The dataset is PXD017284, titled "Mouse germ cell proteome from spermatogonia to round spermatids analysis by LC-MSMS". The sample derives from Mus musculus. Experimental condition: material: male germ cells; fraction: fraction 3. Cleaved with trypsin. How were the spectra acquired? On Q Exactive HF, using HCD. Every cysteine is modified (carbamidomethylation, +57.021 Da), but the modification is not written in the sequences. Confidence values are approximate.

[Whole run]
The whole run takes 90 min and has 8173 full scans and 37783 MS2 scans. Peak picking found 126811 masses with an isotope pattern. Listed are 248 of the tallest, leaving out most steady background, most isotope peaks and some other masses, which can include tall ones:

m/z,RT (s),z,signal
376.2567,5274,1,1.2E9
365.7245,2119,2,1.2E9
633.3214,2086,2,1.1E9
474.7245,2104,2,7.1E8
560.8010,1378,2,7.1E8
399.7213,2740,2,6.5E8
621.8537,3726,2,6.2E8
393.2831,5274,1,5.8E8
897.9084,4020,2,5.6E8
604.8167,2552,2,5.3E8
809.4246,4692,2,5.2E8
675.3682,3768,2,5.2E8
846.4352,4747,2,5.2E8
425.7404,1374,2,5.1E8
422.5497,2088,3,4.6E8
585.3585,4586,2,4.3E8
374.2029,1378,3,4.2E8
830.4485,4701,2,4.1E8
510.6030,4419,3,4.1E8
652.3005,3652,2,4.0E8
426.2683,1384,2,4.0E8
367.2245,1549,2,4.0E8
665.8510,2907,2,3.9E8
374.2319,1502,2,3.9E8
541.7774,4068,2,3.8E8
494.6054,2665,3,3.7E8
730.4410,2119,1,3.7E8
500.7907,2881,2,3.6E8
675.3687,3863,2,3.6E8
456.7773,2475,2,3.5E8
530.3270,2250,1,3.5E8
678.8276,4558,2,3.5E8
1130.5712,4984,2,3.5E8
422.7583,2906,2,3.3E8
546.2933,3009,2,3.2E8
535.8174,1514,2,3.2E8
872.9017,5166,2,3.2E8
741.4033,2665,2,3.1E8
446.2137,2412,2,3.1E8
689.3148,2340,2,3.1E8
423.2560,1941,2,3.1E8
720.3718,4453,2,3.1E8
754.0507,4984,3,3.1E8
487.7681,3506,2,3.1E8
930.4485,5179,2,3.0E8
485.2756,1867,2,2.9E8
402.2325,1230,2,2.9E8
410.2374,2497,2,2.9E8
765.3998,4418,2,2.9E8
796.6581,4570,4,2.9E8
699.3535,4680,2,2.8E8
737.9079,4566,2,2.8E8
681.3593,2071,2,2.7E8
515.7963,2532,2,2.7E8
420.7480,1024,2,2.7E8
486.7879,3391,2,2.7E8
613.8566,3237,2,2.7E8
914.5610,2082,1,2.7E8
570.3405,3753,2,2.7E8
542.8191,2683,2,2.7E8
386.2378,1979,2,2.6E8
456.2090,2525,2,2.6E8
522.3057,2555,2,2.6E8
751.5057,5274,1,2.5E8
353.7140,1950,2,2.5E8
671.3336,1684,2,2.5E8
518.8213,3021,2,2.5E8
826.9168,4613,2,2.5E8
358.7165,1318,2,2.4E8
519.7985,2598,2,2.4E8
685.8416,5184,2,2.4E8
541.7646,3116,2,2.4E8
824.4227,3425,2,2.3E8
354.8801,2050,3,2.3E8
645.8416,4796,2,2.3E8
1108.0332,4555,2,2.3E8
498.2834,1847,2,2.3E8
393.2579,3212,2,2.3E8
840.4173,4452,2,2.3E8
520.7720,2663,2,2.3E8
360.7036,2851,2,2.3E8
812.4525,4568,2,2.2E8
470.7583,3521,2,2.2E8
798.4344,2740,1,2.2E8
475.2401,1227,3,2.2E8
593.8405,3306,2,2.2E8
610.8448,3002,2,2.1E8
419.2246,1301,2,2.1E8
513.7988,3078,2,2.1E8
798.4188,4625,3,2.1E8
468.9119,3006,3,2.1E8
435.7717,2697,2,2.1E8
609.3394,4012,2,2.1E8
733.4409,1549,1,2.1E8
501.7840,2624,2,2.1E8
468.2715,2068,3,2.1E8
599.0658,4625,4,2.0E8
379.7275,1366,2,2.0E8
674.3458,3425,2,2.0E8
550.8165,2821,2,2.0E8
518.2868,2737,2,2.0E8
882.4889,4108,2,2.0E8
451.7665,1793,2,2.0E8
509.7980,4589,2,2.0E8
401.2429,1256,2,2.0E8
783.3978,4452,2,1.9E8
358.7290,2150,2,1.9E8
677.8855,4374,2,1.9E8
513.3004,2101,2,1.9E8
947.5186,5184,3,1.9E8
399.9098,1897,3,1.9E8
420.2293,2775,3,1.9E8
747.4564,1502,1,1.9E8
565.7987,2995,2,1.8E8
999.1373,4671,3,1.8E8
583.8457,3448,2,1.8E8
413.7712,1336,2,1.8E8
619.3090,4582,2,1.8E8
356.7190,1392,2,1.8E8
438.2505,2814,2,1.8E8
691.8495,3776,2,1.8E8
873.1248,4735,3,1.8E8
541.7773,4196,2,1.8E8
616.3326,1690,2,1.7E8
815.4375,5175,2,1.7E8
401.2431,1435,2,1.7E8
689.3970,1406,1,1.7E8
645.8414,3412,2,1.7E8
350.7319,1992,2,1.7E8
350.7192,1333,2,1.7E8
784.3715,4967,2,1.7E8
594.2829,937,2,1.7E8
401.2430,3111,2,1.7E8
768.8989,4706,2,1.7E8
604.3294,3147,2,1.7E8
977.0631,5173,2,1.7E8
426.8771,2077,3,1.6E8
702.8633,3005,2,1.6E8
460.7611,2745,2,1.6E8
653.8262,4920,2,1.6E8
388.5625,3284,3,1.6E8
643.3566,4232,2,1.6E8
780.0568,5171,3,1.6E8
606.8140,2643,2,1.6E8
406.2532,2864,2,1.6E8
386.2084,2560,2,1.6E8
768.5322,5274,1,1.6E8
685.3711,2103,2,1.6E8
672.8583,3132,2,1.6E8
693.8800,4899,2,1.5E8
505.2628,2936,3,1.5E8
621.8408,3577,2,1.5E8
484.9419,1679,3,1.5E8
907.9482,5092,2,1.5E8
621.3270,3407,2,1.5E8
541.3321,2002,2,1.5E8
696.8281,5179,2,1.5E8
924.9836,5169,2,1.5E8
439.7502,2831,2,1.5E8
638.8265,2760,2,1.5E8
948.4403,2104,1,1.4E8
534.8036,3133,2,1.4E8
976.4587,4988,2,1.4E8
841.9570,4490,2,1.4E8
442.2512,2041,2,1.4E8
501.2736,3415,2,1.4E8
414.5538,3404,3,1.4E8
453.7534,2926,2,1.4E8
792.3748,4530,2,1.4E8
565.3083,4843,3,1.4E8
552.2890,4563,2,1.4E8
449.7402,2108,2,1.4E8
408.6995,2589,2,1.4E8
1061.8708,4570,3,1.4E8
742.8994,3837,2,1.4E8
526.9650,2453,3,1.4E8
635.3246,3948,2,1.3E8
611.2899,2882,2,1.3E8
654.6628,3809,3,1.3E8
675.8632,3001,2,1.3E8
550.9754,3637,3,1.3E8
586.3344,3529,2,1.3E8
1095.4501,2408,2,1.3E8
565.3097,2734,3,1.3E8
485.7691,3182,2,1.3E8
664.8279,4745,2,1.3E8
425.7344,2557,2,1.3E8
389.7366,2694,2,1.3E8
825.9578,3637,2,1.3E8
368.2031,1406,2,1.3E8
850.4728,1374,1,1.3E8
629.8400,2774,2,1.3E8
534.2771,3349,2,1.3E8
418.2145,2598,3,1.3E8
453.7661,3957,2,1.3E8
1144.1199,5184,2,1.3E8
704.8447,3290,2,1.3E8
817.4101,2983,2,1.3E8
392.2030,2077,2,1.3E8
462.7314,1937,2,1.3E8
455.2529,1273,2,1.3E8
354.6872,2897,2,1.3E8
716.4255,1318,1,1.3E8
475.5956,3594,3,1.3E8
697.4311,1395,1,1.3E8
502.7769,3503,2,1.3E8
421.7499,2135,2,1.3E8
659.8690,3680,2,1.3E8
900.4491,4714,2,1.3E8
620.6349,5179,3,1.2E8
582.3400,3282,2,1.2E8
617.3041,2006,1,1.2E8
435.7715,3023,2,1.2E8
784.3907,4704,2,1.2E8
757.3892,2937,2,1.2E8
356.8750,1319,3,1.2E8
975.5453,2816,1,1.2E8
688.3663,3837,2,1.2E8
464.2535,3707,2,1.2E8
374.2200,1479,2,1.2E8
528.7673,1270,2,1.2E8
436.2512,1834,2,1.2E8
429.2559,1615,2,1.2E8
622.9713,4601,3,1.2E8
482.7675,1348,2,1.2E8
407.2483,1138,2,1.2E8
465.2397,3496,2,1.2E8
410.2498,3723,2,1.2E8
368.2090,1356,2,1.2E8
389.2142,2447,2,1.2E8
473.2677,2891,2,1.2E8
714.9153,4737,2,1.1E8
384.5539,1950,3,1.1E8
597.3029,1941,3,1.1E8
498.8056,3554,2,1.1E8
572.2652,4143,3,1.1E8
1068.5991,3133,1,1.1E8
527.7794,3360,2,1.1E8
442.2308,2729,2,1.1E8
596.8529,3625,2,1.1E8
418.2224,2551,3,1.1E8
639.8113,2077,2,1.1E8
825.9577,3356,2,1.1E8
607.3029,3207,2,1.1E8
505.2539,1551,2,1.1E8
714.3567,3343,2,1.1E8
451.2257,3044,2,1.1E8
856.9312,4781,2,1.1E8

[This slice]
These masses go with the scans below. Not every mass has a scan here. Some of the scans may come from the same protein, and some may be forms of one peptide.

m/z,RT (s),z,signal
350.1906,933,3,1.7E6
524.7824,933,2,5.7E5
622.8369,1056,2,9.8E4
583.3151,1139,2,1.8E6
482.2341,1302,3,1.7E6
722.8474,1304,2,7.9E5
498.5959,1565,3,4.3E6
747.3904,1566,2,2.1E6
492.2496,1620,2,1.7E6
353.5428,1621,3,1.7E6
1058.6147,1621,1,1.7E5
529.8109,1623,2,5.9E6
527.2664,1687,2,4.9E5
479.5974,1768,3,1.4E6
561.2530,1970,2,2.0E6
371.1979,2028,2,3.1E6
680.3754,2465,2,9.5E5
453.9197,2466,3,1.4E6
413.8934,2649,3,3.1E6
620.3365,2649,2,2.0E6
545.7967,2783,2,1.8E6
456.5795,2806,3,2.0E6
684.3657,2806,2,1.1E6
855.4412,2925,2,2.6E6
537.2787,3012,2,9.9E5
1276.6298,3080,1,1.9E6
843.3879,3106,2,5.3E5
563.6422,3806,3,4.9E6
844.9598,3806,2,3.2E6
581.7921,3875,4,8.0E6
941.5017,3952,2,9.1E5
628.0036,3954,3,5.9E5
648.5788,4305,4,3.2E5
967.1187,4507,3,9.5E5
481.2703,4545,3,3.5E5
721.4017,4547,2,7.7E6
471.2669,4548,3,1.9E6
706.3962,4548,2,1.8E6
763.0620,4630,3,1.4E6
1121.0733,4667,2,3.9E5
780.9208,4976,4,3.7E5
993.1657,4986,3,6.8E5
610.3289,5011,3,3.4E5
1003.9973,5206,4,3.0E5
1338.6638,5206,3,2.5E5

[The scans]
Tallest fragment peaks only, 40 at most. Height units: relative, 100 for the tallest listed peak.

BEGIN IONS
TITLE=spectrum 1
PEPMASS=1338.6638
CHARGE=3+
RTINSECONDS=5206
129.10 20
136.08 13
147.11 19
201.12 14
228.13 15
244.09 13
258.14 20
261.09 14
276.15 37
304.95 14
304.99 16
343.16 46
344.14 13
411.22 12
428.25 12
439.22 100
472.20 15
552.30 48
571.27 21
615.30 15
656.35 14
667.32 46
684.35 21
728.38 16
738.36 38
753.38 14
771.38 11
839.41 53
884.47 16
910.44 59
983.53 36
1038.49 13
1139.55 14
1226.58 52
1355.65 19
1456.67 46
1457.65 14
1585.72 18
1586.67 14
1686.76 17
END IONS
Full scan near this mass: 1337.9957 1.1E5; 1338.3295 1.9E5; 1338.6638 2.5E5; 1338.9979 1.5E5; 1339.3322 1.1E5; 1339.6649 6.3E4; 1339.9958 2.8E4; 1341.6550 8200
Possible peptides:
- VQDIDISLVLGSLEDIIEMELTETESTQATADIYEK at M+2, probability 0.90
Source protein: Structural maintenance of chromosomes protein 1B (Smc1b, Q920F6)
Fragment assignments: 129.10 y1-H2O+, 136.08 imm Y, 147.11 y1+, 201.12 internal-IS, 228.13 b2+, 244.09 internal-QD, 258.14 y2-H2O+, 261.09 internal-EM, 276.15 y2+, 343.16 b3+, 344.14 internal-DID, 439.22 y3+, 472.20 internal-QDID, 552.30 y4+, 571.27 b5+, 656.35 a6+, 667.32 y5+, 684.35 b6+, 738.36 y6+, 753.38 b7-H2O+, 771.38 b7+, 839.41 y7+, 884.47 b8+, 910.44 y8+, 983.53 b9+, 1038.49 y9+, 1139.55 y10+, 1226.58 y11+, 1456.67 y13+, 1585.72 y14+, 1686.76 y15+

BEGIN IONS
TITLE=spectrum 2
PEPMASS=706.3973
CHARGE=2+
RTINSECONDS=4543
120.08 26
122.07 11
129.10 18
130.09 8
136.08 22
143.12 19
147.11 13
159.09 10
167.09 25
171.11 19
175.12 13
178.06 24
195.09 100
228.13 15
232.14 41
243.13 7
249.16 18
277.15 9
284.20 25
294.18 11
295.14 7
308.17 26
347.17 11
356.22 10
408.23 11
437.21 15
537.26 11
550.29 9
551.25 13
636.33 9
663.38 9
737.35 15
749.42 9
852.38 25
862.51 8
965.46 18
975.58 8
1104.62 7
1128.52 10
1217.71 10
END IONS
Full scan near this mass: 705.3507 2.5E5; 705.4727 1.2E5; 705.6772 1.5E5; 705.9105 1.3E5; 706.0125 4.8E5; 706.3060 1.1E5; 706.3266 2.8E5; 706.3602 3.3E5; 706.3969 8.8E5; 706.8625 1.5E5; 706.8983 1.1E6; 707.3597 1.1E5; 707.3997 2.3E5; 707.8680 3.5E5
Possible peptides:
- GHLELLLVENFK, probability 0.99
Source protein: Structural maintenance of chromosomes protein 1B (Smc1b, Q920F6)
Fragment assignments: 120.08 imm F, 129.10 y1-H2O+, 130.09 y1-NH3+, 147.11 y1+, 167.09 a2+, 195.09 b2+, 243.13 internal-LE, 277.15 y2-NH3+, 294.18 y2+, 308.17 b3+, 356.22 internal-LEL, 408.23 y3+, 437.21 b4+, 537.26 y4+, 550.29 b5+, 636.33 y5+, 663.38 b6+, 749.42 y6+, 862.51 y7+, 975.58 y8+, 1104.62 y9+, 1217.71 y10+

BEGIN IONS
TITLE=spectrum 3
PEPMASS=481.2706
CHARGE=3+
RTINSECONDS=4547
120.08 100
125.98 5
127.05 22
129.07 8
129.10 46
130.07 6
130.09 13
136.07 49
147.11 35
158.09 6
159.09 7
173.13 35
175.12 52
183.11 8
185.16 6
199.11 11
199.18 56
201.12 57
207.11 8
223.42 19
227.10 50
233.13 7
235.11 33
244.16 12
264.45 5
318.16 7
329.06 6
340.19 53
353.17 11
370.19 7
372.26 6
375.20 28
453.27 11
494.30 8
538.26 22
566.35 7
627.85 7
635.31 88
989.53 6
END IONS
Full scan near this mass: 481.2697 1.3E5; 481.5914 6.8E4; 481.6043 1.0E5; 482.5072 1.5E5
Possible peptides:
- LLPELLQPYAER, probability 0.99
Source protein: Bifunctional coenzyme A synthase (Coasy, Q9DBL7)
Fragment assignments: 136.07 imm Y, 158.09 y1-NH3+, 175.12 y1+, 199.18 a2+, 318.16 y5++, 340.19 internal-LPE, 375.20 y3+, 453.27 b4+, 538.26 y4+, 566.35 b5+, 635.31 y5+, 989.53 y8+

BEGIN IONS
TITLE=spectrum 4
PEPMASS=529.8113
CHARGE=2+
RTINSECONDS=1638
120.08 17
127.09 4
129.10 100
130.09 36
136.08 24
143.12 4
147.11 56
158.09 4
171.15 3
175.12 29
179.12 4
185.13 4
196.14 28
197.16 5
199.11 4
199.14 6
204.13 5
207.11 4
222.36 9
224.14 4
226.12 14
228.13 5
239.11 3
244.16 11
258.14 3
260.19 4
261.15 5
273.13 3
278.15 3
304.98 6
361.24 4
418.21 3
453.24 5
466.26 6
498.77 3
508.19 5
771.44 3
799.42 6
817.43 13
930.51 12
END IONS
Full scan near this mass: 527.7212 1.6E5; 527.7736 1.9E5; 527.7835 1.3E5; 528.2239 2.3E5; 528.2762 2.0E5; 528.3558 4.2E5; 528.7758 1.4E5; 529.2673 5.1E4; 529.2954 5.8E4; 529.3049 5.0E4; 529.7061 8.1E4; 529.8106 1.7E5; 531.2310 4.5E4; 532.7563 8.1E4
Possible peptides:
- KLNNIDTLK, probability 0.99
Source protein: Structural maintenance of chromosomes protein 1B (Smc1b, Q920F6)
Fragment assignments: 129.10 y1-H2O+, 130.09 y1-NH3+, 147.11 y1+, 260.19 y2+, 361.24 y3+, 453.24 b4-NH3+, 799.42 b7+, 817.43 y7+, 930.51 y8+

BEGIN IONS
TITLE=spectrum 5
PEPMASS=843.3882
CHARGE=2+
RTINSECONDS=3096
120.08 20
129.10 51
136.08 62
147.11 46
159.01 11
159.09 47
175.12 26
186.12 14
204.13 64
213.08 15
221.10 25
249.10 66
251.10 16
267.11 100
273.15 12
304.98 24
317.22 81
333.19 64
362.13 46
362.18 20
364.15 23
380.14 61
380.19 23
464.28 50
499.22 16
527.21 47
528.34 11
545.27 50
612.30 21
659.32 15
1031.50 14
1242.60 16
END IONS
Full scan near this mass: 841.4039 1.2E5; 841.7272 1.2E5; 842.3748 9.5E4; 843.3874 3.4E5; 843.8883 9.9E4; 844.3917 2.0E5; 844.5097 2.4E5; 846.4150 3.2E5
Possible peptides:
- EHIM[+15.9949]QMLQNPDWK, probability 0.95
Source protein: Importin-5 (Ipo5, Q8BKC5)
Fragment assignments: 129.10 y1-H2O+, 147.11 y1+, 159.09 imm W, 249.10 b2-H2O+, 267.11 b2+, 333.19 y2+, 362.18 b3-H2O+, 380.19 b3+, 545.27 y4+, 659.32 y5+, 1031.50 y8+, 1242.60 y10-CH4SO+

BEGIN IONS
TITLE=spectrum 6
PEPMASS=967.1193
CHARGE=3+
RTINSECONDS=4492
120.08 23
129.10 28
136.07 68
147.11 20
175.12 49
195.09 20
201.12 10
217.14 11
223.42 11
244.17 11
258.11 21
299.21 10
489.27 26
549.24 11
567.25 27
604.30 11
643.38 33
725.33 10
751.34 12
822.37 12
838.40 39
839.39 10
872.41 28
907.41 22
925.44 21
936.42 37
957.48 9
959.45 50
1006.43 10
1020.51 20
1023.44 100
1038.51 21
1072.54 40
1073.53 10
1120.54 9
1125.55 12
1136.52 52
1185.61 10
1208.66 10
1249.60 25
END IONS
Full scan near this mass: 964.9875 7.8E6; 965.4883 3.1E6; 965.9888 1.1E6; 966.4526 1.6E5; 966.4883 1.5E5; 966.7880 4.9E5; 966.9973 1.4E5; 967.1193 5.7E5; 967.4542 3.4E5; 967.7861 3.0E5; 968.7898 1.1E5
Possible peptides: no peptide assigned

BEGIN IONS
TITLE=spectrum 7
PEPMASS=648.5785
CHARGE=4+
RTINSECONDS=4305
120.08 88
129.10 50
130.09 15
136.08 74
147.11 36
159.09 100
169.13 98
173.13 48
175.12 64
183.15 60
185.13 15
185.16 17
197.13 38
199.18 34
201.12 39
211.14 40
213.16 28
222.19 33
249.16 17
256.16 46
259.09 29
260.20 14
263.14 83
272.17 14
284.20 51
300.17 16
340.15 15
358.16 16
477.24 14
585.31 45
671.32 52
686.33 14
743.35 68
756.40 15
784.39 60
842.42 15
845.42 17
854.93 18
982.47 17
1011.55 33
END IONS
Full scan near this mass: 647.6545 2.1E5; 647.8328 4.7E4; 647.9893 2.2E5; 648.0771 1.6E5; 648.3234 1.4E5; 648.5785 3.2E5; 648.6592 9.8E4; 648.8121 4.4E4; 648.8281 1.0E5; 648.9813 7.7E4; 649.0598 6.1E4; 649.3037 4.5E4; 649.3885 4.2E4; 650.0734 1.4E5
Possible peptides:
- LSHAFDLPPPLETCPSESLTHLK at M+2, probability 0.90
Source protein: Protein TASOR 2 (Tasor2, Q5DTT3)
Fragment assignments: 120.08 imm F, 129.10 y1-H2O+, 130.09 y1-NH3+, 147.11 y1+, 173.13 a2+, 201.12 b2+, 260.20 y2+, 671.32 b6+, 756.40 a7+, 784.39 b7+, 854.93 y15++, 1011.55 y9+

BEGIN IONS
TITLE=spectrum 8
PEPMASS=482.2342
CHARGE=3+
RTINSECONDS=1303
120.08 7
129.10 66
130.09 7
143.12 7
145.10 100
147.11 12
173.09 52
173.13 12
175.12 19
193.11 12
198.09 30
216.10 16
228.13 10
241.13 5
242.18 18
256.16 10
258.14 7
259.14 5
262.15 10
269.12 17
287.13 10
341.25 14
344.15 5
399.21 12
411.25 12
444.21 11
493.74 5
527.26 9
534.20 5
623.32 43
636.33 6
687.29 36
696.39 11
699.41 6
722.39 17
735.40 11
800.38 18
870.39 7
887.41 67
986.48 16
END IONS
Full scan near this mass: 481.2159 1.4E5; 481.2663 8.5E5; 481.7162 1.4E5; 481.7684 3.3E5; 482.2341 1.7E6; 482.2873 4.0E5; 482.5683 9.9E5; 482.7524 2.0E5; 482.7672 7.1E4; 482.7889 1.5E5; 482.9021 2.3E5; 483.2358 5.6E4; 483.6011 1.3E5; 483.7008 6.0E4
Possible peptides:
- TAAGSAVSICQHSR, probability 0.99
Source protein: Huntingtin (Htt, P42859)
Fragment assignments: 145.10 a2+, 173.09 b2+, 175.12 y1+, 198.09 internal-AGS-H2O, 216.10 internal-AGS, 258.14 internal-SAV, 262.15 y2+, 287.13 internal-AAGS, 344.15 y5++, 399.21 y3+, 444.21 y7++, 493.74 y8++, 527.26 y4+, 687.29 y5+, 800.38 y6+, 870.39 y7-NH3+, 887.41 y7+, 986.48 y8+

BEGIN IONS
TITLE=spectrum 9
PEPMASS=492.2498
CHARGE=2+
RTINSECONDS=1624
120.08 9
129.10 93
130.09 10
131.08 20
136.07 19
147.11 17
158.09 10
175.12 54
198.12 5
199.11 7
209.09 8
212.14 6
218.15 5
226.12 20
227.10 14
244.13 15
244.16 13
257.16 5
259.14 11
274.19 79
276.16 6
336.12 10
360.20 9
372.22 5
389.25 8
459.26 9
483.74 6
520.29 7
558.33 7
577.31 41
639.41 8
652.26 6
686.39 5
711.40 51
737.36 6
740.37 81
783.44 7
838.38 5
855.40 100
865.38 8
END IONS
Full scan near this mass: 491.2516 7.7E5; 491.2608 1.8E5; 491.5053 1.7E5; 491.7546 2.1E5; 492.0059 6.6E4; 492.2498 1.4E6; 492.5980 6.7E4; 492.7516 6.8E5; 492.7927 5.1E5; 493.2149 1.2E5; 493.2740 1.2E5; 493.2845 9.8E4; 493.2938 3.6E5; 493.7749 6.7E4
Possible peptides:
- KDYGMLTR, probability 0.99
Source protein: Structural maintenance of chromosomes protein 1B (Smc1b, Q920F6)
Fragment assignments: 136.07 imm Y, 158.09 y1-NH3+, 175.12 y1+, 226.12 b2-H2O+, 227.10 b2-NH3+, 244.13 b2+, 259.14 y2-NH3+, 276.16 y2+, 336.12 internal-DYG, 372.22 y3-NH3+, 389.25 y3+, 483.74 prec-NH3++, 520.29 y4+, 577.31 y5+, 740.37 y6+, 838.38 y7-NH3+, 855.40 y7+

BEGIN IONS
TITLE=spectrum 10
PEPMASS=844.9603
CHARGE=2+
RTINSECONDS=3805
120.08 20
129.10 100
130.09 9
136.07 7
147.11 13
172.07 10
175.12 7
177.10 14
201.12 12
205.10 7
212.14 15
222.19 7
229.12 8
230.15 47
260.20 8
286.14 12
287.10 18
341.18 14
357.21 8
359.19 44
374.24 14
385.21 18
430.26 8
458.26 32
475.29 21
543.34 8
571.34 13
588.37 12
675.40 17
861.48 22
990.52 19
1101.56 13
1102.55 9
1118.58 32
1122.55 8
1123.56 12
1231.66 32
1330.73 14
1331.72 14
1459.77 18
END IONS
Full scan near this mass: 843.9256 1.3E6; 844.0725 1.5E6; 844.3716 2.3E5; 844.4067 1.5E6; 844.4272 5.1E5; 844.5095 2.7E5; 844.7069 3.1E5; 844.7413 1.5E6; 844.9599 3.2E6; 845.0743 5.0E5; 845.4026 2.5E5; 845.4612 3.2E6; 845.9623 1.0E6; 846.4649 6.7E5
Possible peptides:
- TKEVIQEWSLTNIK, probability 0.99
Source protein: Talin-1 (Tln1, P26039)
Fragment assignments: 129.10 y1-H2O+, 130.09 y1-NH3+, 147.11 y1+, 201.12 internal-SL, 212.14 b2-H2O+, 229.12 internal-EV, 230.15 b2+, 260.20 y2+, 341.18 b3-H2O+, 357.21 y3-NH3+, 359.19 b3+, 374.24 y3+, 430.26 a4+, 458.26 b4+, 475.29 y4+, 543.34 a5+, 571.34 b5+, 588.37 y5+, 675.40 y6+, 861.48 y7+, 990.52 y8+, 1101.56 b9+, 1118.58 y9+, 1231.66 y10+, 1330.73 y11+, 1459.77 y12+

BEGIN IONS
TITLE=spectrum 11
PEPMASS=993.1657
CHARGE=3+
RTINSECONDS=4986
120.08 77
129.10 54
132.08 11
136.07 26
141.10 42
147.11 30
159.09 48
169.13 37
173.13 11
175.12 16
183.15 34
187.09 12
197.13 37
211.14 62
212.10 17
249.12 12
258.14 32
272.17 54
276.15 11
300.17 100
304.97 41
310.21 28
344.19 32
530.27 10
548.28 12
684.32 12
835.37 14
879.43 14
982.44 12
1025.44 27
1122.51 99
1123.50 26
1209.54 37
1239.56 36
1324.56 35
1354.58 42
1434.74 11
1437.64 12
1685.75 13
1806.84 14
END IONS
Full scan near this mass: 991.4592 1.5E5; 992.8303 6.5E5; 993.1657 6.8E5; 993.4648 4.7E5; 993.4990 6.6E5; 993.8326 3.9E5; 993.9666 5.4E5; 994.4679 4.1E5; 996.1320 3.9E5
Possible peptides:
- LPVFNWTALKPNQIN[+0.9840]GTVFSELDDEK at M+1, probability 0.90
Source protein: Formin-like protein 3 (Fmnl3, Q6ZPF4)
Fragment assignments: 120.08 imm F, 129.10 y1-H2O+, 147.11 y1+, 159.09 imm W, 183.15 a2+, 187.09 y3-H2O++, 211.14 b2+, 258.14 y2-H2O+, 276.15 y2+, 310.21 b3+, 344.19 internal-PVF, 835.37 y7+, 982.44 y8+, 1239.56 y11+, 1354.58 y12+, 1806.84 y16+

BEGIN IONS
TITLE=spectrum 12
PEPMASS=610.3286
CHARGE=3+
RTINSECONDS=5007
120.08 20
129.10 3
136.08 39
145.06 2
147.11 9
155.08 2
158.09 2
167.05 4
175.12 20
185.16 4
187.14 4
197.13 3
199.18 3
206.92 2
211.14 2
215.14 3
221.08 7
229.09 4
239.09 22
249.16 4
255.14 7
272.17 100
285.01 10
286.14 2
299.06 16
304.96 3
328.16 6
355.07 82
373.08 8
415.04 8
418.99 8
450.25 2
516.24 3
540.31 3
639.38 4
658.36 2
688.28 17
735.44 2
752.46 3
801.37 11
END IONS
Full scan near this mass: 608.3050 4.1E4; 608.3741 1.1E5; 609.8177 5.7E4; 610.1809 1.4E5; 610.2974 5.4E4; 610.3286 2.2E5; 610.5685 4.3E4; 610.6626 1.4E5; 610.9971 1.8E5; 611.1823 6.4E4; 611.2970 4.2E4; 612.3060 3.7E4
Possible peptides:
- VLNNVVIYLLGDEDPR, probability 0.99
Source protein: Huntingtin (Htt, P42859)
Fragment assignments: 136.08 imm Y, 158.09 y1-NH3+, 175.12 y1+, 185.16 a2+, 229.09 internal-NN, 255.14 y2-NH3+, 272.17 y2+, 286.14 internal-LGD, 328.16 internal-NNV, 516.24 y4+, 540.31 b5+, 639.38 b6+, 688.28 y6+, 735.44 b7-NH3+, 752.46 b7+, 801.37 y7+

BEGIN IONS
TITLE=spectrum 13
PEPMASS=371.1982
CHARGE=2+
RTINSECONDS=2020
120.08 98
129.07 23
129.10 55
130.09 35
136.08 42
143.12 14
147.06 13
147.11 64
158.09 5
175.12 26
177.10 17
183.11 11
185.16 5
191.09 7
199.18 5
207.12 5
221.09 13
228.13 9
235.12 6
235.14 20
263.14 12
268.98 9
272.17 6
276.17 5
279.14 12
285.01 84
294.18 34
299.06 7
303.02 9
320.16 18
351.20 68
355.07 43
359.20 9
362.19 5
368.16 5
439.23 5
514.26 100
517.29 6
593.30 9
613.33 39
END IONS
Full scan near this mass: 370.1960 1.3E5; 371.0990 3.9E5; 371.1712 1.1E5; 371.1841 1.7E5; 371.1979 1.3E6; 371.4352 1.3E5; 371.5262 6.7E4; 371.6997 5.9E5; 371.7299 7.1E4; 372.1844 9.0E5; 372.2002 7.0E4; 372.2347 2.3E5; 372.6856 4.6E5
Possible peptides:
- GAVYGFK, probability 0.99
Source protein: Formin-like protein 3 (Fmnl3, Q6ZPF4) (or a close relative)
Fragment assignments: 120.08 imm F, 129.07 b2+, 129.10 y1-H2O+, 130.09 y1-NH3+, 136.08 imm Y, 147.11 y1+, 221.09 internal-YG, 228.13 b3+, 235.14 internal-VY-CO, 263.14 internal-VY, 276.17 y2-H2O+, 294.18 y2+, 320.16 internal-VYG, 351.20 y3+, 362.19 prec-H2O++, 368.16 internal-YGF, 514.26 y4+, 613.33 y5+

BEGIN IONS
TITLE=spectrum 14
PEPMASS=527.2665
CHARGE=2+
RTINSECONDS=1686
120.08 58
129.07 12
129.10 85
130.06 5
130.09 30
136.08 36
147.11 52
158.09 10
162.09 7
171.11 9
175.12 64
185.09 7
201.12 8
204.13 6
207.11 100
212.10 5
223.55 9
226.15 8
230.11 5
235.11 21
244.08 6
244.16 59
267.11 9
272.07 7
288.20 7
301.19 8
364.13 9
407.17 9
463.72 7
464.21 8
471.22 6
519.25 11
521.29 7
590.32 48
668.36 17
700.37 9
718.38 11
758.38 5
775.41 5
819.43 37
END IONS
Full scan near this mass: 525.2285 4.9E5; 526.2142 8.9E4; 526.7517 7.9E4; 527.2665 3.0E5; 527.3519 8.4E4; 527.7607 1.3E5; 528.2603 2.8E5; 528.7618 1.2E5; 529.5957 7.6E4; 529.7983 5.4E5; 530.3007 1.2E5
Possible peptides:
- SFTQSTNLR, probability 0.99
Source protein: Zinc finger protein 628 (Znf628, Q8CJ78)
Fragment assignments: 120.08 imm F, 158.09 y1-NH3+, 175.12 y1+, 207.11 a2+, 212.10 internal-TQ-H2O, 230.11 internal-TQ, 235.11 b2+, 288.20 y2+, 464.21 b4+, 590.32 y5+, 700.37 y6-H2O+, 718.38 y6+, 819.43 y7+

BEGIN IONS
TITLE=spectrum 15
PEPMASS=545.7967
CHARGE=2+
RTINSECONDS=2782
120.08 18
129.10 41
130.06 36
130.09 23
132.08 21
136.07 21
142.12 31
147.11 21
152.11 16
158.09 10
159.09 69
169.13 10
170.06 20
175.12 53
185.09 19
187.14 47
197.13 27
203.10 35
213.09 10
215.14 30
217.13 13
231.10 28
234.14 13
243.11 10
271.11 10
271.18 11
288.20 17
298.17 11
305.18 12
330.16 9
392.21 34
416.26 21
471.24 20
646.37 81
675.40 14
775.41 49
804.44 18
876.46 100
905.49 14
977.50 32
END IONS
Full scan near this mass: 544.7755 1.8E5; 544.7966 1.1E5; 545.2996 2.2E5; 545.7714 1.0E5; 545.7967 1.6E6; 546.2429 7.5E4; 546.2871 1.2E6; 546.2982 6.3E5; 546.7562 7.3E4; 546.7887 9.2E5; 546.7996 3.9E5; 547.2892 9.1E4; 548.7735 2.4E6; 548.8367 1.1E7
Possible peptides:
- LTTEVMQIR, probability 0.99
Source protein: Heat shock factor 2-binding protein (Hsf2bp, Q9D4G2)
Fragment assignments: 158.09 y1-NH3+, 175.12 y1+, 185.09 internal-TT-H2O, 187.14 a2+, 197.13 b2-H2O+, 203.10 internal-TT, 213.09 internal-TE-H2O, 215.14 b2+, 231.10 internal-TE, 271.18 y2-NH3+, 288.20 y2+, 298.17 b3-H2O+, 330.16 internal-TEV, 416.26 y3+, 646.37 y5+, 775.41 y6+, 876.46 y7+, 977.50 y8+

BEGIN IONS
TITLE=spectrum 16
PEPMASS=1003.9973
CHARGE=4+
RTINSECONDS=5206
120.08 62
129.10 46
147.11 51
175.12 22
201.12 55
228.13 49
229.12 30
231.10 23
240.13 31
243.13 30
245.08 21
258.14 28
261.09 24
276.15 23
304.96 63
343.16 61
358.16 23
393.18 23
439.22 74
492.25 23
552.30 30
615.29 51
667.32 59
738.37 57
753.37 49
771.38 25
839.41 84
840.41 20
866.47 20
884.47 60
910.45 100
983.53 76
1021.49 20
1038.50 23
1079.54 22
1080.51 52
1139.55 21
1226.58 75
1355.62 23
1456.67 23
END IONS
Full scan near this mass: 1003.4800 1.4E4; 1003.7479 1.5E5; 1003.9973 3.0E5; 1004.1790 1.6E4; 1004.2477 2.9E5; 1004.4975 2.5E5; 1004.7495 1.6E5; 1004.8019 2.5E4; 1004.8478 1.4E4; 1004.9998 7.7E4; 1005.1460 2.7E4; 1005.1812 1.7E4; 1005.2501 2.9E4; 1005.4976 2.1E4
Possible peptides:
- VQDIDISLVLGSLEDIIEMELTETESTQATADIYEK at M+1, probability 0.99
Source protein: Structural maintenance of chromosomes protein 1B (Smc1b, Q920F6)
Fragment assignments: 129.10 y1-H2O+, 147.11 y1+, 201.12 internal-IS, 228.13 b2+, 229.12 internal-DI, 231.10 internal-TE, 243.13 internal-LE, 245.08 internal-ED, 258.14 y2-H2O+, 261.09 internal-EM, 276.15 y2+, 343.16 b3+, 358.16 internal-LED, 439.22 y3+, 552.30 y4+, 667.32 y5+, 738.37 y6+, 753.37 b7-H2O+, 771.38 b7+, 839.41 y7+, 884.47 b8+, 910.45 y8+, 983.53 b9+, 1021.49 y9-NH3+, 1038.50 y9+, 1139.55 y10+, 1226.58 y11+, 1355.62 y12+, 1456.67 y13+

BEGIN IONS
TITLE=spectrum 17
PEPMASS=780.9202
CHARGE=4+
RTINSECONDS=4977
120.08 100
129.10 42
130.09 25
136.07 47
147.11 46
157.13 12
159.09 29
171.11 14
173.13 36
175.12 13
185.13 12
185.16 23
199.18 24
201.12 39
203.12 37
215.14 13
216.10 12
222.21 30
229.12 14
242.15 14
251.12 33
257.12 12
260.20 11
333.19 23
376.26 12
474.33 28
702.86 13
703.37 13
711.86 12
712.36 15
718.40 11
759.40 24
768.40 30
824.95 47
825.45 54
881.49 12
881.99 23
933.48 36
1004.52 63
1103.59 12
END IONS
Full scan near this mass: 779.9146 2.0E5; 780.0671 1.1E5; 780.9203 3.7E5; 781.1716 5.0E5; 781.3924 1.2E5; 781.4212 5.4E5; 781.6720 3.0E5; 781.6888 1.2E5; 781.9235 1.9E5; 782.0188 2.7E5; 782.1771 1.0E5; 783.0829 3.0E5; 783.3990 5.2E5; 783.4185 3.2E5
Possible peptides:
- ALQSDKEVEAHLTLLLQQVASQEN[+0.9840]TLLK, probability 0.85
- none of these, probability 0.15
Source protein: Structural maintenance of chromosomes protein 1B (Smc1b, Q920F6)
Fragment assignments: 129.10 y1-H2O+, 130.09 y1-NH3+, 147.11 y1+, 157.13 a2+, 185.13 b2+, 260.20 y2+, 474.33 y4+, 702.86 b13-H2O++, 711.86 b13++, 712.36 b13++ M+1, 718.40 y6+, 759.40 b14-H2O++, 768.40 b14++, 824.95 b15++, 825.45 b15++ M+1, 881.49 b16++, 881.99 b16++ M+1, 933.48 y8+, 1004.52 y9+, 1103.59 y10+

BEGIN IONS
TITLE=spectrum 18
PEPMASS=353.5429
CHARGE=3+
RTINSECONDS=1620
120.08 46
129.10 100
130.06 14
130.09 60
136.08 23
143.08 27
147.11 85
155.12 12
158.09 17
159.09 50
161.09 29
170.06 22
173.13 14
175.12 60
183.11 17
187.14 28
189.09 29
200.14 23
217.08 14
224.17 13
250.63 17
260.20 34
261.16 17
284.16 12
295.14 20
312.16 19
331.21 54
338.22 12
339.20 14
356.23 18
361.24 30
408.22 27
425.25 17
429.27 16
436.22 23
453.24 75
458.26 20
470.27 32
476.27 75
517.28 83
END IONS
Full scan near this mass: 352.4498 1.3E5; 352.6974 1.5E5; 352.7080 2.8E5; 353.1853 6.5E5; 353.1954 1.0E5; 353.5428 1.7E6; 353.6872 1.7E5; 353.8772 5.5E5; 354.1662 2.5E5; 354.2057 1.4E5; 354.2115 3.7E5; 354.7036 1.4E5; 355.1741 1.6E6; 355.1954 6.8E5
Same neutral mass as scan 4, at another charge and at about the same time. Recurring here: scan 4's y1+, y2+ and y3+.
Possible peptides:
- KLNNIDTLK, probability 0.99
Source protein: Structural maintenance of chromosomes protein 1B (Smc1b, Q920F6)
Fragment assignments: 129.10 y1-H2O+, 130.09 y1-NH3+, 147.11 y1+, 224.17 b2-H2O+, 260.20 y2+, 338.22 b3-H2O+, 339.20 b3-NH3+, 356.23 b3+, 361.24 y3+, 453.24 b4-NH3+, 458.26 y4-H2O+, 470.27 b4+, 476.27 y4+

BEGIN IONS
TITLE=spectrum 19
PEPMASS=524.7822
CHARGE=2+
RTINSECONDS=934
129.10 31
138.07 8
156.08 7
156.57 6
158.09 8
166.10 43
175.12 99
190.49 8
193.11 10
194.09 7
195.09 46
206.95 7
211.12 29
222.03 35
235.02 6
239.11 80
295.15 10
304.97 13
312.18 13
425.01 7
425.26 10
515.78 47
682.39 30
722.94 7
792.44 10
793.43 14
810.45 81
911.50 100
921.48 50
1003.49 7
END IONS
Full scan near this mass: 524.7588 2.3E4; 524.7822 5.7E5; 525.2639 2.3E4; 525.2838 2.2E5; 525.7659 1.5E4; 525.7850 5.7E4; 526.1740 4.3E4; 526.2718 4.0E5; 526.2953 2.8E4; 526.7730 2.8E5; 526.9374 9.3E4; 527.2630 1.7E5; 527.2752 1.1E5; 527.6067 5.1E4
Possible peptides:
- HTQGSLLHR, probability 0.99
Source protein: Coronin-7 (Coro7, Q9D2V7)
Fragment assignments: 158.09 y1-NH3+, 175.12 y1+, 211.12 a2+, 239.11 b2+, 295.15 y2-NH3+, 312.18 y2+, 425.26 y3+, 515.78 prec-H2O++, 682.39 y6+, 792.44 y7-H2O+, 793.43 y7-NH3+, 810.45 y7+, 911.50 y8+

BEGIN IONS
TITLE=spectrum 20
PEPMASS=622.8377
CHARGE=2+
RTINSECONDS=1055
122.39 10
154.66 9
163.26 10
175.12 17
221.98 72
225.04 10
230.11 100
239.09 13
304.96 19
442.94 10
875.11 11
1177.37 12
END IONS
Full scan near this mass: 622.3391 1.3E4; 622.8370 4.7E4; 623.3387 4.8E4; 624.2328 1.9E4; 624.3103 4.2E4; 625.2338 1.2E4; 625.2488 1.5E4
Possible peptides:
- TQKHLDLYAR, probability 0.45
- none of these, probability 0.55
Source protein: Phospholipid-transporting ATPase VB (Atp10b, B1AWN4), if the peptide is right
Fragment assignments: 175.12 y1+, 230.11 b2+

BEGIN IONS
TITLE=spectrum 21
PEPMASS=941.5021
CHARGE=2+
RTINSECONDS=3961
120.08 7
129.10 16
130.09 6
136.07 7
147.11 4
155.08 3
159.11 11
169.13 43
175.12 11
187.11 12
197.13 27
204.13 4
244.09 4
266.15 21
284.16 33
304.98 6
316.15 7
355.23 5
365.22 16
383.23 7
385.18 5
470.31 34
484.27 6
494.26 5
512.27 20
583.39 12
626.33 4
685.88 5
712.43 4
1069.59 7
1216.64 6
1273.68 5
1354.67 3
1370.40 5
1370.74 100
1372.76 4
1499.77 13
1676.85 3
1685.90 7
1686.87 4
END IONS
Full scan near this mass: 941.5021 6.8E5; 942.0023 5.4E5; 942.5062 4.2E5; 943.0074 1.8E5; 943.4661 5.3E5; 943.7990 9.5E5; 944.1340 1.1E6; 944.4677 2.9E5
Possible peptides:
- PVSVEPGFQTQEIPVVR, probability 0.99
Source protein: Protein TASOR 2 (Tasor2, Q5DTT3)
Fragment assignments: 120.08 imm F, 155.08 internal-PG, 159.11 internal-VS-CO, 169.13 a2+, 175.12 y1+, 187.11 internal-VS, 197.13 b2+, 266.15 b3-H2O+, 284.16 b3+, 316.15 internal-SVE, 355.23 a4+, 365.22 b4-H2O+, 383.23 b4+, 470.31 y4+, 484.27 a5+, 494.26 b5-H2O+, 512.27 b5+, 583.39 y5+, 685.88 y12++, 712.43 y6+, 1069.59 y9+, 1273.68 y11+, 1370.74 y12+, 1499.77 y13+, 1685.90 y15+

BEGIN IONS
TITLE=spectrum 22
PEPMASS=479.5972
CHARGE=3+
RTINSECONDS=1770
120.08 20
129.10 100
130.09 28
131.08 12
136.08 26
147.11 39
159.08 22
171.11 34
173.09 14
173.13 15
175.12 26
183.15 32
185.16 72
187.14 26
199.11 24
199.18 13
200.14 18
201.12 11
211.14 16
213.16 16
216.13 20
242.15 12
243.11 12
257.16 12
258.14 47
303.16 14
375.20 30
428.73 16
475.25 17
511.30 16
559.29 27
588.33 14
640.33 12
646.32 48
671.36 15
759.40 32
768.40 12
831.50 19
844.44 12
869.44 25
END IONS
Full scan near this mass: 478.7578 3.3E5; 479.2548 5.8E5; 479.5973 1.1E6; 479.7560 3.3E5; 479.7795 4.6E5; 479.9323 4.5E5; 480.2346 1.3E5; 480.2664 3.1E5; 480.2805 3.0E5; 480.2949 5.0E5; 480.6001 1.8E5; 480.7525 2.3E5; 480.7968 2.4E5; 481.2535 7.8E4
Possible peptides:
- VLQNLTQEHVQK, probability 0.99
Source protein: Caprin-2 (Caprin2, Q05A80)
Fragment assignments: 129.10 y1-H2O+, 130.09 y1-NH3+, 147.11 y1+, 185.16 a2+, 213.16 b2+, 257.16 y2-H2O+, 258.14 y2-NH3+, 511.30 y4+, 640.33 y5+, 768.40 y6+, 869.44 y7+

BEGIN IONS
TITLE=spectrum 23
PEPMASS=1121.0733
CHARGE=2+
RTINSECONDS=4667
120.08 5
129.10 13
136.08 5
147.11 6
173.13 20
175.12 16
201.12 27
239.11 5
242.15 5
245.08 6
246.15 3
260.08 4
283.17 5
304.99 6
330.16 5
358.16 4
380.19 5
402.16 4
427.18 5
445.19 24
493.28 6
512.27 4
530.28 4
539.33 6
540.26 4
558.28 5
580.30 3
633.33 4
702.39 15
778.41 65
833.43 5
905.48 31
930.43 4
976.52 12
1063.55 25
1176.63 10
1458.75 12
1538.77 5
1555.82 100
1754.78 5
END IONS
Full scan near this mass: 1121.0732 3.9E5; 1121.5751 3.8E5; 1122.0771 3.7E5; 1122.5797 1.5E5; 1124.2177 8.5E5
Possible peptides:
- SIEDLQPPNALSAPFTNSLAR, probability 0.99
Source protein: Formin-like protein 3 (Fmnl3, Q6ZPF4)
Fragment assignments: 120.08 imm F, 173.13 a2+, 175.12 y1+, 201.12 b2+, 242.15 internal-LQ, 245.08 internal-ED, 246.15 y2+, 330.16 b3+, 358.16 internal-IED, 380.19 internal-PPNA, 427.18 b4-H2O+, 445.19 b4+, 493.28 internal-PPNAL, 530.28 a5+, 540.26 b5-H2O+, 558.28 b5+, 580.30 y11-NH3++, 778.41 y15++, 833.43 y16-H2O++, 905.48 y8+, 976.52 y9+, 1063.55 y10+, 1176.63 y11+, 1458.75 y14+, 1538.77 y15-NH3+, 1555.82 y15+

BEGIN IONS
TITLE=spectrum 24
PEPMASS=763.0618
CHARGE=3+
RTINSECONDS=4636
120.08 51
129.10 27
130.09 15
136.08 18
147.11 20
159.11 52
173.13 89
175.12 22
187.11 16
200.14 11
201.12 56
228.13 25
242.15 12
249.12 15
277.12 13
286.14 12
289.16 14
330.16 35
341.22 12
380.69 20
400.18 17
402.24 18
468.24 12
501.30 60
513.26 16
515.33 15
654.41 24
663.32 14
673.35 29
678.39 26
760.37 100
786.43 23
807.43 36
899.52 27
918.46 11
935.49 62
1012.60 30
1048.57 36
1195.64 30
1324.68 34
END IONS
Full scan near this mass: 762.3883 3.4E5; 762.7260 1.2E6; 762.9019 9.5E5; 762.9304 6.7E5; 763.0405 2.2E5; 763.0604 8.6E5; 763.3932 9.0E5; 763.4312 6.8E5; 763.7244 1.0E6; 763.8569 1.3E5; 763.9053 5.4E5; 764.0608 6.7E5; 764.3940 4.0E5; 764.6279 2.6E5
Possible peptides:
- SVFDNLENKVDSFHPSPLIK at M+1, probability 0.60
- none of these, probability 0.40
Source protein: Protein TASOR 2 (Tasor2, Q5DTT3), if the peptide is right
Fragment assignments: 120.08 imm F, 129.10 y1-H2O+, 130.09 y1-NH3+, 147.11 y1+, 159.11 a2+, 187.11 b2+, 654.41 y6+

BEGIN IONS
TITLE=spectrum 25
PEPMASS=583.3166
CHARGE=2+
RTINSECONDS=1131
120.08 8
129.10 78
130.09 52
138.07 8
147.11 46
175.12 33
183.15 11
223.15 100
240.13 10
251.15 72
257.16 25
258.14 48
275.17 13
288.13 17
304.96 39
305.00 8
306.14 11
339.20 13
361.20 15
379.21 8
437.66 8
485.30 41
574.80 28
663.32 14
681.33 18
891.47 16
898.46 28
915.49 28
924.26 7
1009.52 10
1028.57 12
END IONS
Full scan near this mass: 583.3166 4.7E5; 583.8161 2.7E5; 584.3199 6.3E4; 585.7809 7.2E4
Possible peptides:
- HLQNTSPLQK, probability 0.99
Source protein: Protein TASOR 2 (Tasor2, Q5DTT3)
Fragment assignments: 129.10 y1-H2O+, 130.09 y1-NH3+, 147.11 y1+, 223.15 a2+, 251.15 b2+, 257.16 y2-H2O+, 258.14 y2-NH3+, 275.17 y2+, 339.20 internal-PLQ, 361.20 b3-H2O+, 379.21 b3+, 485.30 y4+, 574.80 prec-NH3++, 663.32 b6-H2O+, 681.33 b6+, 891.47 b8+, 898.46 y8-NH3+, 915.49 y8+, 1028.57 y9+

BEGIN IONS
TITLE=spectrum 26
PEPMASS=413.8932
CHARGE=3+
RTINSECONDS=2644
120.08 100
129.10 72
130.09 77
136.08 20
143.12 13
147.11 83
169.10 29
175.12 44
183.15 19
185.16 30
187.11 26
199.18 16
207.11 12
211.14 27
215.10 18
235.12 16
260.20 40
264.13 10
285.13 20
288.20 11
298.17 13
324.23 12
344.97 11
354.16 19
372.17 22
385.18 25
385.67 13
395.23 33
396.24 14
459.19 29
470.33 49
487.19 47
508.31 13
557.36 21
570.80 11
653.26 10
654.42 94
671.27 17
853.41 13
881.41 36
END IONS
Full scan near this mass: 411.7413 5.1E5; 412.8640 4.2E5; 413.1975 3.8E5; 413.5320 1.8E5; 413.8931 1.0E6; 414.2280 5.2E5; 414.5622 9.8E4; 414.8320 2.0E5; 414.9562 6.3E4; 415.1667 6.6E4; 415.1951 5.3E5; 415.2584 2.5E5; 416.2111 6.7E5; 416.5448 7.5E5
Possible peptides:
- VDSFHPSPLIK, probability 0.99
Source protein: Protein TASOR 2 (Tasor2, Q5DTT3)
Fragment assignments: 120.08 imm F, 129.10 y1-H2O+, 130.09 y1-NH3+, 147.11 y1+, 183.15 internal-PL-CO, 187.11 a2+, 211.14 internal-PL, 215.10 b2+, 235.12 internal-HP, 260.20 y2+, 285.13 internal-FH, 298.17 internal-SPL, 324.23 internal-PLI, 354.16 internal-SFH-H2O, 372.17 internal-SFH, 385.67 b7++, 395.23 internal-PSPL, 396.24 y7++, 470.33 y4+, 487.19 internal-DSFH, 508.31 internal-PSPLI, 557.36 y5+, 570.80 y10++, 654.42 y6+

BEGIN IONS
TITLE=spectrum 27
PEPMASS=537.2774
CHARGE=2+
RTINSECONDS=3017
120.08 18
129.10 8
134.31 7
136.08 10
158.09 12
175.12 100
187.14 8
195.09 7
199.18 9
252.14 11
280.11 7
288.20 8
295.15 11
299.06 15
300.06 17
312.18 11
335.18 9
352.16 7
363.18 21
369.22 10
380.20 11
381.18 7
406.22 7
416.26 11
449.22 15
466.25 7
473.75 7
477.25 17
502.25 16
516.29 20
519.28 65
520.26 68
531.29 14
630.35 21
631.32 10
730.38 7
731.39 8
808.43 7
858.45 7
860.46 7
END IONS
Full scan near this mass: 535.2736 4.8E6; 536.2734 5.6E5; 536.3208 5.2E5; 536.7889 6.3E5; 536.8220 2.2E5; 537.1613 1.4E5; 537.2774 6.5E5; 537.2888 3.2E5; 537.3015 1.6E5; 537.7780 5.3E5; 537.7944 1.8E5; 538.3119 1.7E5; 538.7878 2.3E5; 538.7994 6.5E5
Possible peptides:
- HQFLMELR, probability 0.90
Source protein: Inactive glycosyltransferase 25 family member 3 (Cercam, A3KGW5)
Fragment assignments: 120.08 imm F, 158.09 y1-NH3+, 175.12 y1+, 288.20 y2+, 520.26 internal-QFLM, 808.43 y6+

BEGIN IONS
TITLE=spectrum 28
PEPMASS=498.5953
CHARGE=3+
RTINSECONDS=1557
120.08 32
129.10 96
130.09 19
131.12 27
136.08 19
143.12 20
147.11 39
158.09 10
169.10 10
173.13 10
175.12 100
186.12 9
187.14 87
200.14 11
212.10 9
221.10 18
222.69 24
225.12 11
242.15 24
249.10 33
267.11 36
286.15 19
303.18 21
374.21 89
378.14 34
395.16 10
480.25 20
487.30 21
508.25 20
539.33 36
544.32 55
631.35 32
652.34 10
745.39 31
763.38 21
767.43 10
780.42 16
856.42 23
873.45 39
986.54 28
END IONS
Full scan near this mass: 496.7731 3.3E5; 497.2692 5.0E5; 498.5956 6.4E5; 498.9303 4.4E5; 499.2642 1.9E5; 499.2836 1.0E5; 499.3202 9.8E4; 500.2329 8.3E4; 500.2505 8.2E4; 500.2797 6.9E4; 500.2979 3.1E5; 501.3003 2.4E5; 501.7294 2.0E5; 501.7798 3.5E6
Possible peptides:
- IQEHLQNSGLAQR, probability 0.99
Source protein: Huntingtin (Htt, P42859)
Fragment assignments: 158.09 y1-NH3+, 175.12 y1+, 225.12 b2-NH3+, 242.15 b2+, 249.10 internal-EH-H2O, 267.11 internal-EH, 286.15 y2-NH3+, 303.18 y2+, 374.21 y3+, 395.16 internal-QEH, 480.25 a4+, 487.30 y4+, 508.25 b4+, 544.32 y5+, 631.35 y6+, 745.39 y7+, 856.42 y8-NH3+, 873.45 y8+, 986.54 y9+

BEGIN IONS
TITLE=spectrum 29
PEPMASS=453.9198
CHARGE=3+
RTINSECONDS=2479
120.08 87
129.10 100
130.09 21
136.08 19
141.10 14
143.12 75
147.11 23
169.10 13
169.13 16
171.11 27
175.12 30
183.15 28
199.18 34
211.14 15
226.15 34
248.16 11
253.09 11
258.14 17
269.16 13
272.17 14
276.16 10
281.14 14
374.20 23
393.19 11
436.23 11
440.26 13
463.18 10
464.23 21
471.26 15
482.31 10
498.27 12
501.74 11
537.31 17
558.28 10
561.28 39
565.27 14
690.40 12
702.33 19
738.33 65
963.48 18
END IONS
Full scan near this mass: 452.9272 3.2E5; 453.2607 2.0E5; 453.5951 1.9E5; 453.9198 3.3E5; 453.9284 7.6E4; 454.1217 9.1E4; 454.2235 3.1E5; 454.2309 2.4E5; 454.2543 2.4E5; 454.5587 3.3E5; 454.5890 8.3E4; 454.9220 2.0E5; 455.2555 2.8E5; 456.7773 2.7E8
Possible peptides:
- AVLLPKPYSDEK, probability 0.90
Source protein: Protein TASOR 2 (Tasor2, Q5DTT3)
Fragment assignments: 129.10 y1-H2O+, 130.09 y1-NH3+, 136.08 imm Y, 143.12 a2+, 147.11 y1+, 171.11 b2+, 258.14 y2-H2O+, 276.16 y2+, 463.18 internal-PYSD, 738.33 y6+, 963.48 y8+

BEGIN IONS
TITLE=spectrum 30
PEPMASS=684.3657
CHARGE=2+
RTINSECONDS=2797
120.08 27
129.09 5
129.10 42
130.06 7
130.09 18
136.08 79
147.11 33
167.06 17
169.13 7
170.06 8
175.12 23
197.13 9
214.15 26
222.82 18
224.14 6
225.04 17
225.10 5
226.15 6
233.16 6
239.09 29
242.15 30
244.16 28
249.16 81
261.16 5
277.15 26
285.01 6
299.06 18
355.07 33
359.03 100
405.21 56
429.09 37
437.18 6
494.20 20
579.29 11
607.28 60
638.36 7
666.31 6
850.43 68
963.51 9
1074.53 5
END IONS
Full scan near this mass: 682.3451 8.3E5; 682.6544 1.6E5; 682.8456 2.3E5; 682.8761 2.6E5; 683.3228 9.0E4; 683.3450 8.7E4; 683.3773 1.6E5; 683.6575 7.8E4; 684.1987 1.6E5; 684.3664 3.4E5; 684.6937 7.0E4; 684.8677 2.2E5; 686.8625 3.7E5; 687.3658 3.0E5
Possible peptides:
- YIQIPDSHGIPK, probability 0.99
Source protein: Protein TASOR 2 (Tasor2, Q5DTT3)
Fragment assignments: 129.10 y1-H2O+, 130.09 y1-NH3+, 136.08 imm Y, 147.11 y1+, 214.15 internal-IQ-CO, 225.10 internal-SH, 226.15 y2-H2O+, 242.15 internal-IQ, 244.16 y2+, 249.16 a2+, 277.15 b2+, 405.21 b3+, 437.18 internal-PDSH, 494.20 internal-PDSHG, 607.28 internal-PDSHGI, 638.36 y6+, 850.43 y8+, 963.51 y9+

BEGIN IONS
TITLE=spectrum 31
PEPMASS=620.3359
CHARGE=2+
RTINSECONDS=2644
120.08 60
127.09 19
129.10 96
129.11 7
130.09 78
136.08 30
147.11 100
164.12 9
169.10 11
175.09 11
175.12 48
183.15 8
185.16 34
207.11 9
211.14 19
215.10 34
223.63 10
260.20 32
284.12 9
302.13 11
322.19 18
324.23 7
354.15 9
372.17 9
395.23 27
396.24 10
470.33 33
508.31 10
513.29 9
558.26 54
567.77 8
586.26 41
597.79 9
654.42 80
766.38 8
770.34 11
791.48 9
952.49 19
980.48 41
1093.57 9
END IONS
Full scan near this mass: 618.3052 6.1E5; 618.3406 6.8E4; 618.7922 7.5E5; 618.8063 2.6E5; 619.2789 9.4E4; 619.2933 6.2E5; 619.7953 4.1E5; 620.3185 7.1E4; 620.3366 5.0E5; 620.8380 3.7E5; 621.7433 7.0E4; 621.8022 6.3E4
The same neutral mass as scan 26, at another charge and at about the same time. Recurring here: scan 26's b2+, y1+, y2+, y4+, y6+ and y7++.
Possible peptides:
- VDSFHPSPLIK, probability 0.99
Source protein: Protein TASOR 2 (Tasor2, Q5DTT3)
Fragment assignments: 120.08 imm F, 129.10 y1-H2O+, 130.09 y1-NH3+, 147.11 y1+, 183.15 internal-PL-CO, 211.14 internal-PL, 215.10 b2+, 260.20 y2+, 284.12 b3-H2O+, 302.13 b3+, 324.23 internal-PLI, 354.15 internal-SFH-H2O, 372.17 internal-SFH, 395.23 internal-PSPL, 396.24 y7++, 470.33 y4+, 508.31 internal-PSPLI, 513.29 y9++, 558.26 a5+, 586.26 b5+, 654.42 y6+, 770.34 b7+, 791.48 y7+, 952.49 a9+, 980.48 b9+, 1093.57 b10+

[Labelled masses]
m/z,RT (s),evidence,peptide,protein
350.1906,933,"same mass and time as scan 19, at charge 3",HTQGSLLHR,Coro7
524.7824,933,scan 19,HTQGSLLHR,Coro7
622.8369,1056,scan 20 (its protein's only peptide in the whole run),TQKHLDLYAR (only a guess),"Atp10b, if the peptide is right (rests on one peptide)"
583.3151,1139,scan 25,HLQNTSPLQK,Tasor2
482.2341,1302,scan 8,TAAGSAVSICQHSR,Htt
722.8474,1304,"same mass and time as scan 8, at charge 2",TAAGSAVSICQHSR,Htt
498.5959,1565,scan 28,IQEHLQNSGLAQR,Htt
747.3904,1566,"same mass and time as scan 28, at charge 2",IQEHLQNSGLAQR,Htt
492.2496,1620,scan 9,KDYGMLTR,Smc1b
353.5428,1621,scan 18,KLNNIDTLK,Smc1b
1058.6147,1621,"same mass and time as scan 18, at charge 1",KLNNIDTLK,Smc1b
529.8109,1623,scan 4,KLNNIDTLK,Smc1b
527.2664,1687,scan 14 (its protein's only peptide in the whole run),SFTQSTNLR,Znf628 (rests on one peptide)
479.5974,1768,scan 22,VLQNLTQEHVQK,Caprin2
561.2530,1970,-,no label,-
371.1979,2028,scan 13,GAVYGFK,Fmnl3 (or a close relative)
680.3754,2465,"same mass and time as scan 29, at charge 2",AVLLPKPYSDEK,Tasor2
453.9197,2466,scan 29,AVLLPKPYSDEK,Tasor2
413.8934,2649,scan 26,VDSFHPSPLIK,Tasor2
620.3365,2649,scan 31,VDSFHPSPLIK,Tasor2
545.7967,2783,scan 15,LTTEVMQIR,Hsf2bp
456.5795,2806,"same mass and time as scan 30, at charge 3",YIQIPDSHGIPK,Tasor2
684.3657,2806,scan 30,YIQIPDSHGIPK,Tasor2
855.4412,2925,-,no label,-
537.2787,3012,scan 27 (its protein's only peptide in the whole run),HQFLMELR,Cercam (rests on one peptide)
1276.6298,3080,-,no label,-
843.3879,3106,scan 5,EHIM[+15.9949]QMLQNPDWK,Ipo5
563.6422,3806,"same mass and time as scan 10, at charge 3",TKEVIQEWSLTNIK,Tln1
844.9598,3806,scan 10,TKEVIQEWSLTNIK,Tln1
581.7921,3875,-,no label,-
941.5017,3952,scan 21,PVSVEPGFQTQEIPVVR,Tasor2
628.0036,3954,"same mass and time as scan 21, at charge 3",PVSVEPGFQTQEIPVVR,Tasor2
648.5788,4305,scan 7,LSHAFDLPPPLETCPSESLTHLK at M+2,Tasor2
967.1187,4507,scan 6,no label,-
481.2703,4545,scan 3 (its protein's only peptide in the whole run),LLPELLQPYAER,Coasy (rests on one peptide)
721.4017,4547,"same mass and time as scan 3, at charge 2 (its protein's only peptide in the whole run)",LLPELLQPYAER,Coasy (rests on one peptide)
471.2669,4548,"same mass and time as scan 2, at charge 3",GHLELLLVENFK,Smc1b
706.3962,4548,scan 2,GHLELLLVENFK,Smc1b
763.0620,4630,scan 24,SVFDNLENKVDSFHPSPLIK at M+1 (uncertain),"Tasor2, if the peptide is right"
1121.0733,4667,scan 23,SIEDLQPPNALSAPFTNSLAR,Fmnl3
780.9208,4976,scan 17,ALQSDKEVEAHLTLLLQQVASQEN[+0.9840]TLLK,Smc1b
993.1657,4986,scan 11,LPVFNWTALKPNQIN[+0.9840]GTVFSELDDEK at M+1,Fmnl3
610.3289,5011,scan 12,VLNNVVIYLLGDEDPR,Htt
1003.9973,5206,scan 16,VQDIDISLVLGSLEDIIEMELTETESTQATADIYEK at M+1,Smc1b
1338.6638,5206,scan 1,VQDIDISLVLGSLEDIIEMELTETESTQATADIYEK at M+2,Smc1b

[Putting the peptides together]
- Scans 1, 2, 4, 9, 16, 17 and 18: 5 peptides of Structural maintenance of chromosomes protein 1B (Smc1b, Q920F6). These scans cover residues 2-13, 268-275, 831-839, 935-970 and 987-1014 of its 1248 residues.
- Scans 7, 21, 25, 26, 29, 30 and 31: 6 peptides of Protein TASOR 2 (Tasor2, Q5DTT3). These scans cover residues 239-261, 588-599, 693-702, 999-1009, 1639-1655 and 1871-1882 of its 2382 residues. Scan 24 may belong here too.
- Scans 8, 12 and 28: 3 peptides of Huntingtin (Htt, P42859). These scans cover residues 248-261, 887-902 and 2018-2030 of its 3119 residues.
- Scans 11, 13 and 23: 3 peptides of Formin-like protein 3 (Fmnl3, Q6ZPF4). These scans cover residues 174-194, 571-596 and 783-789 of its 1028 residues. 1 of the peptides could also come from a close relative.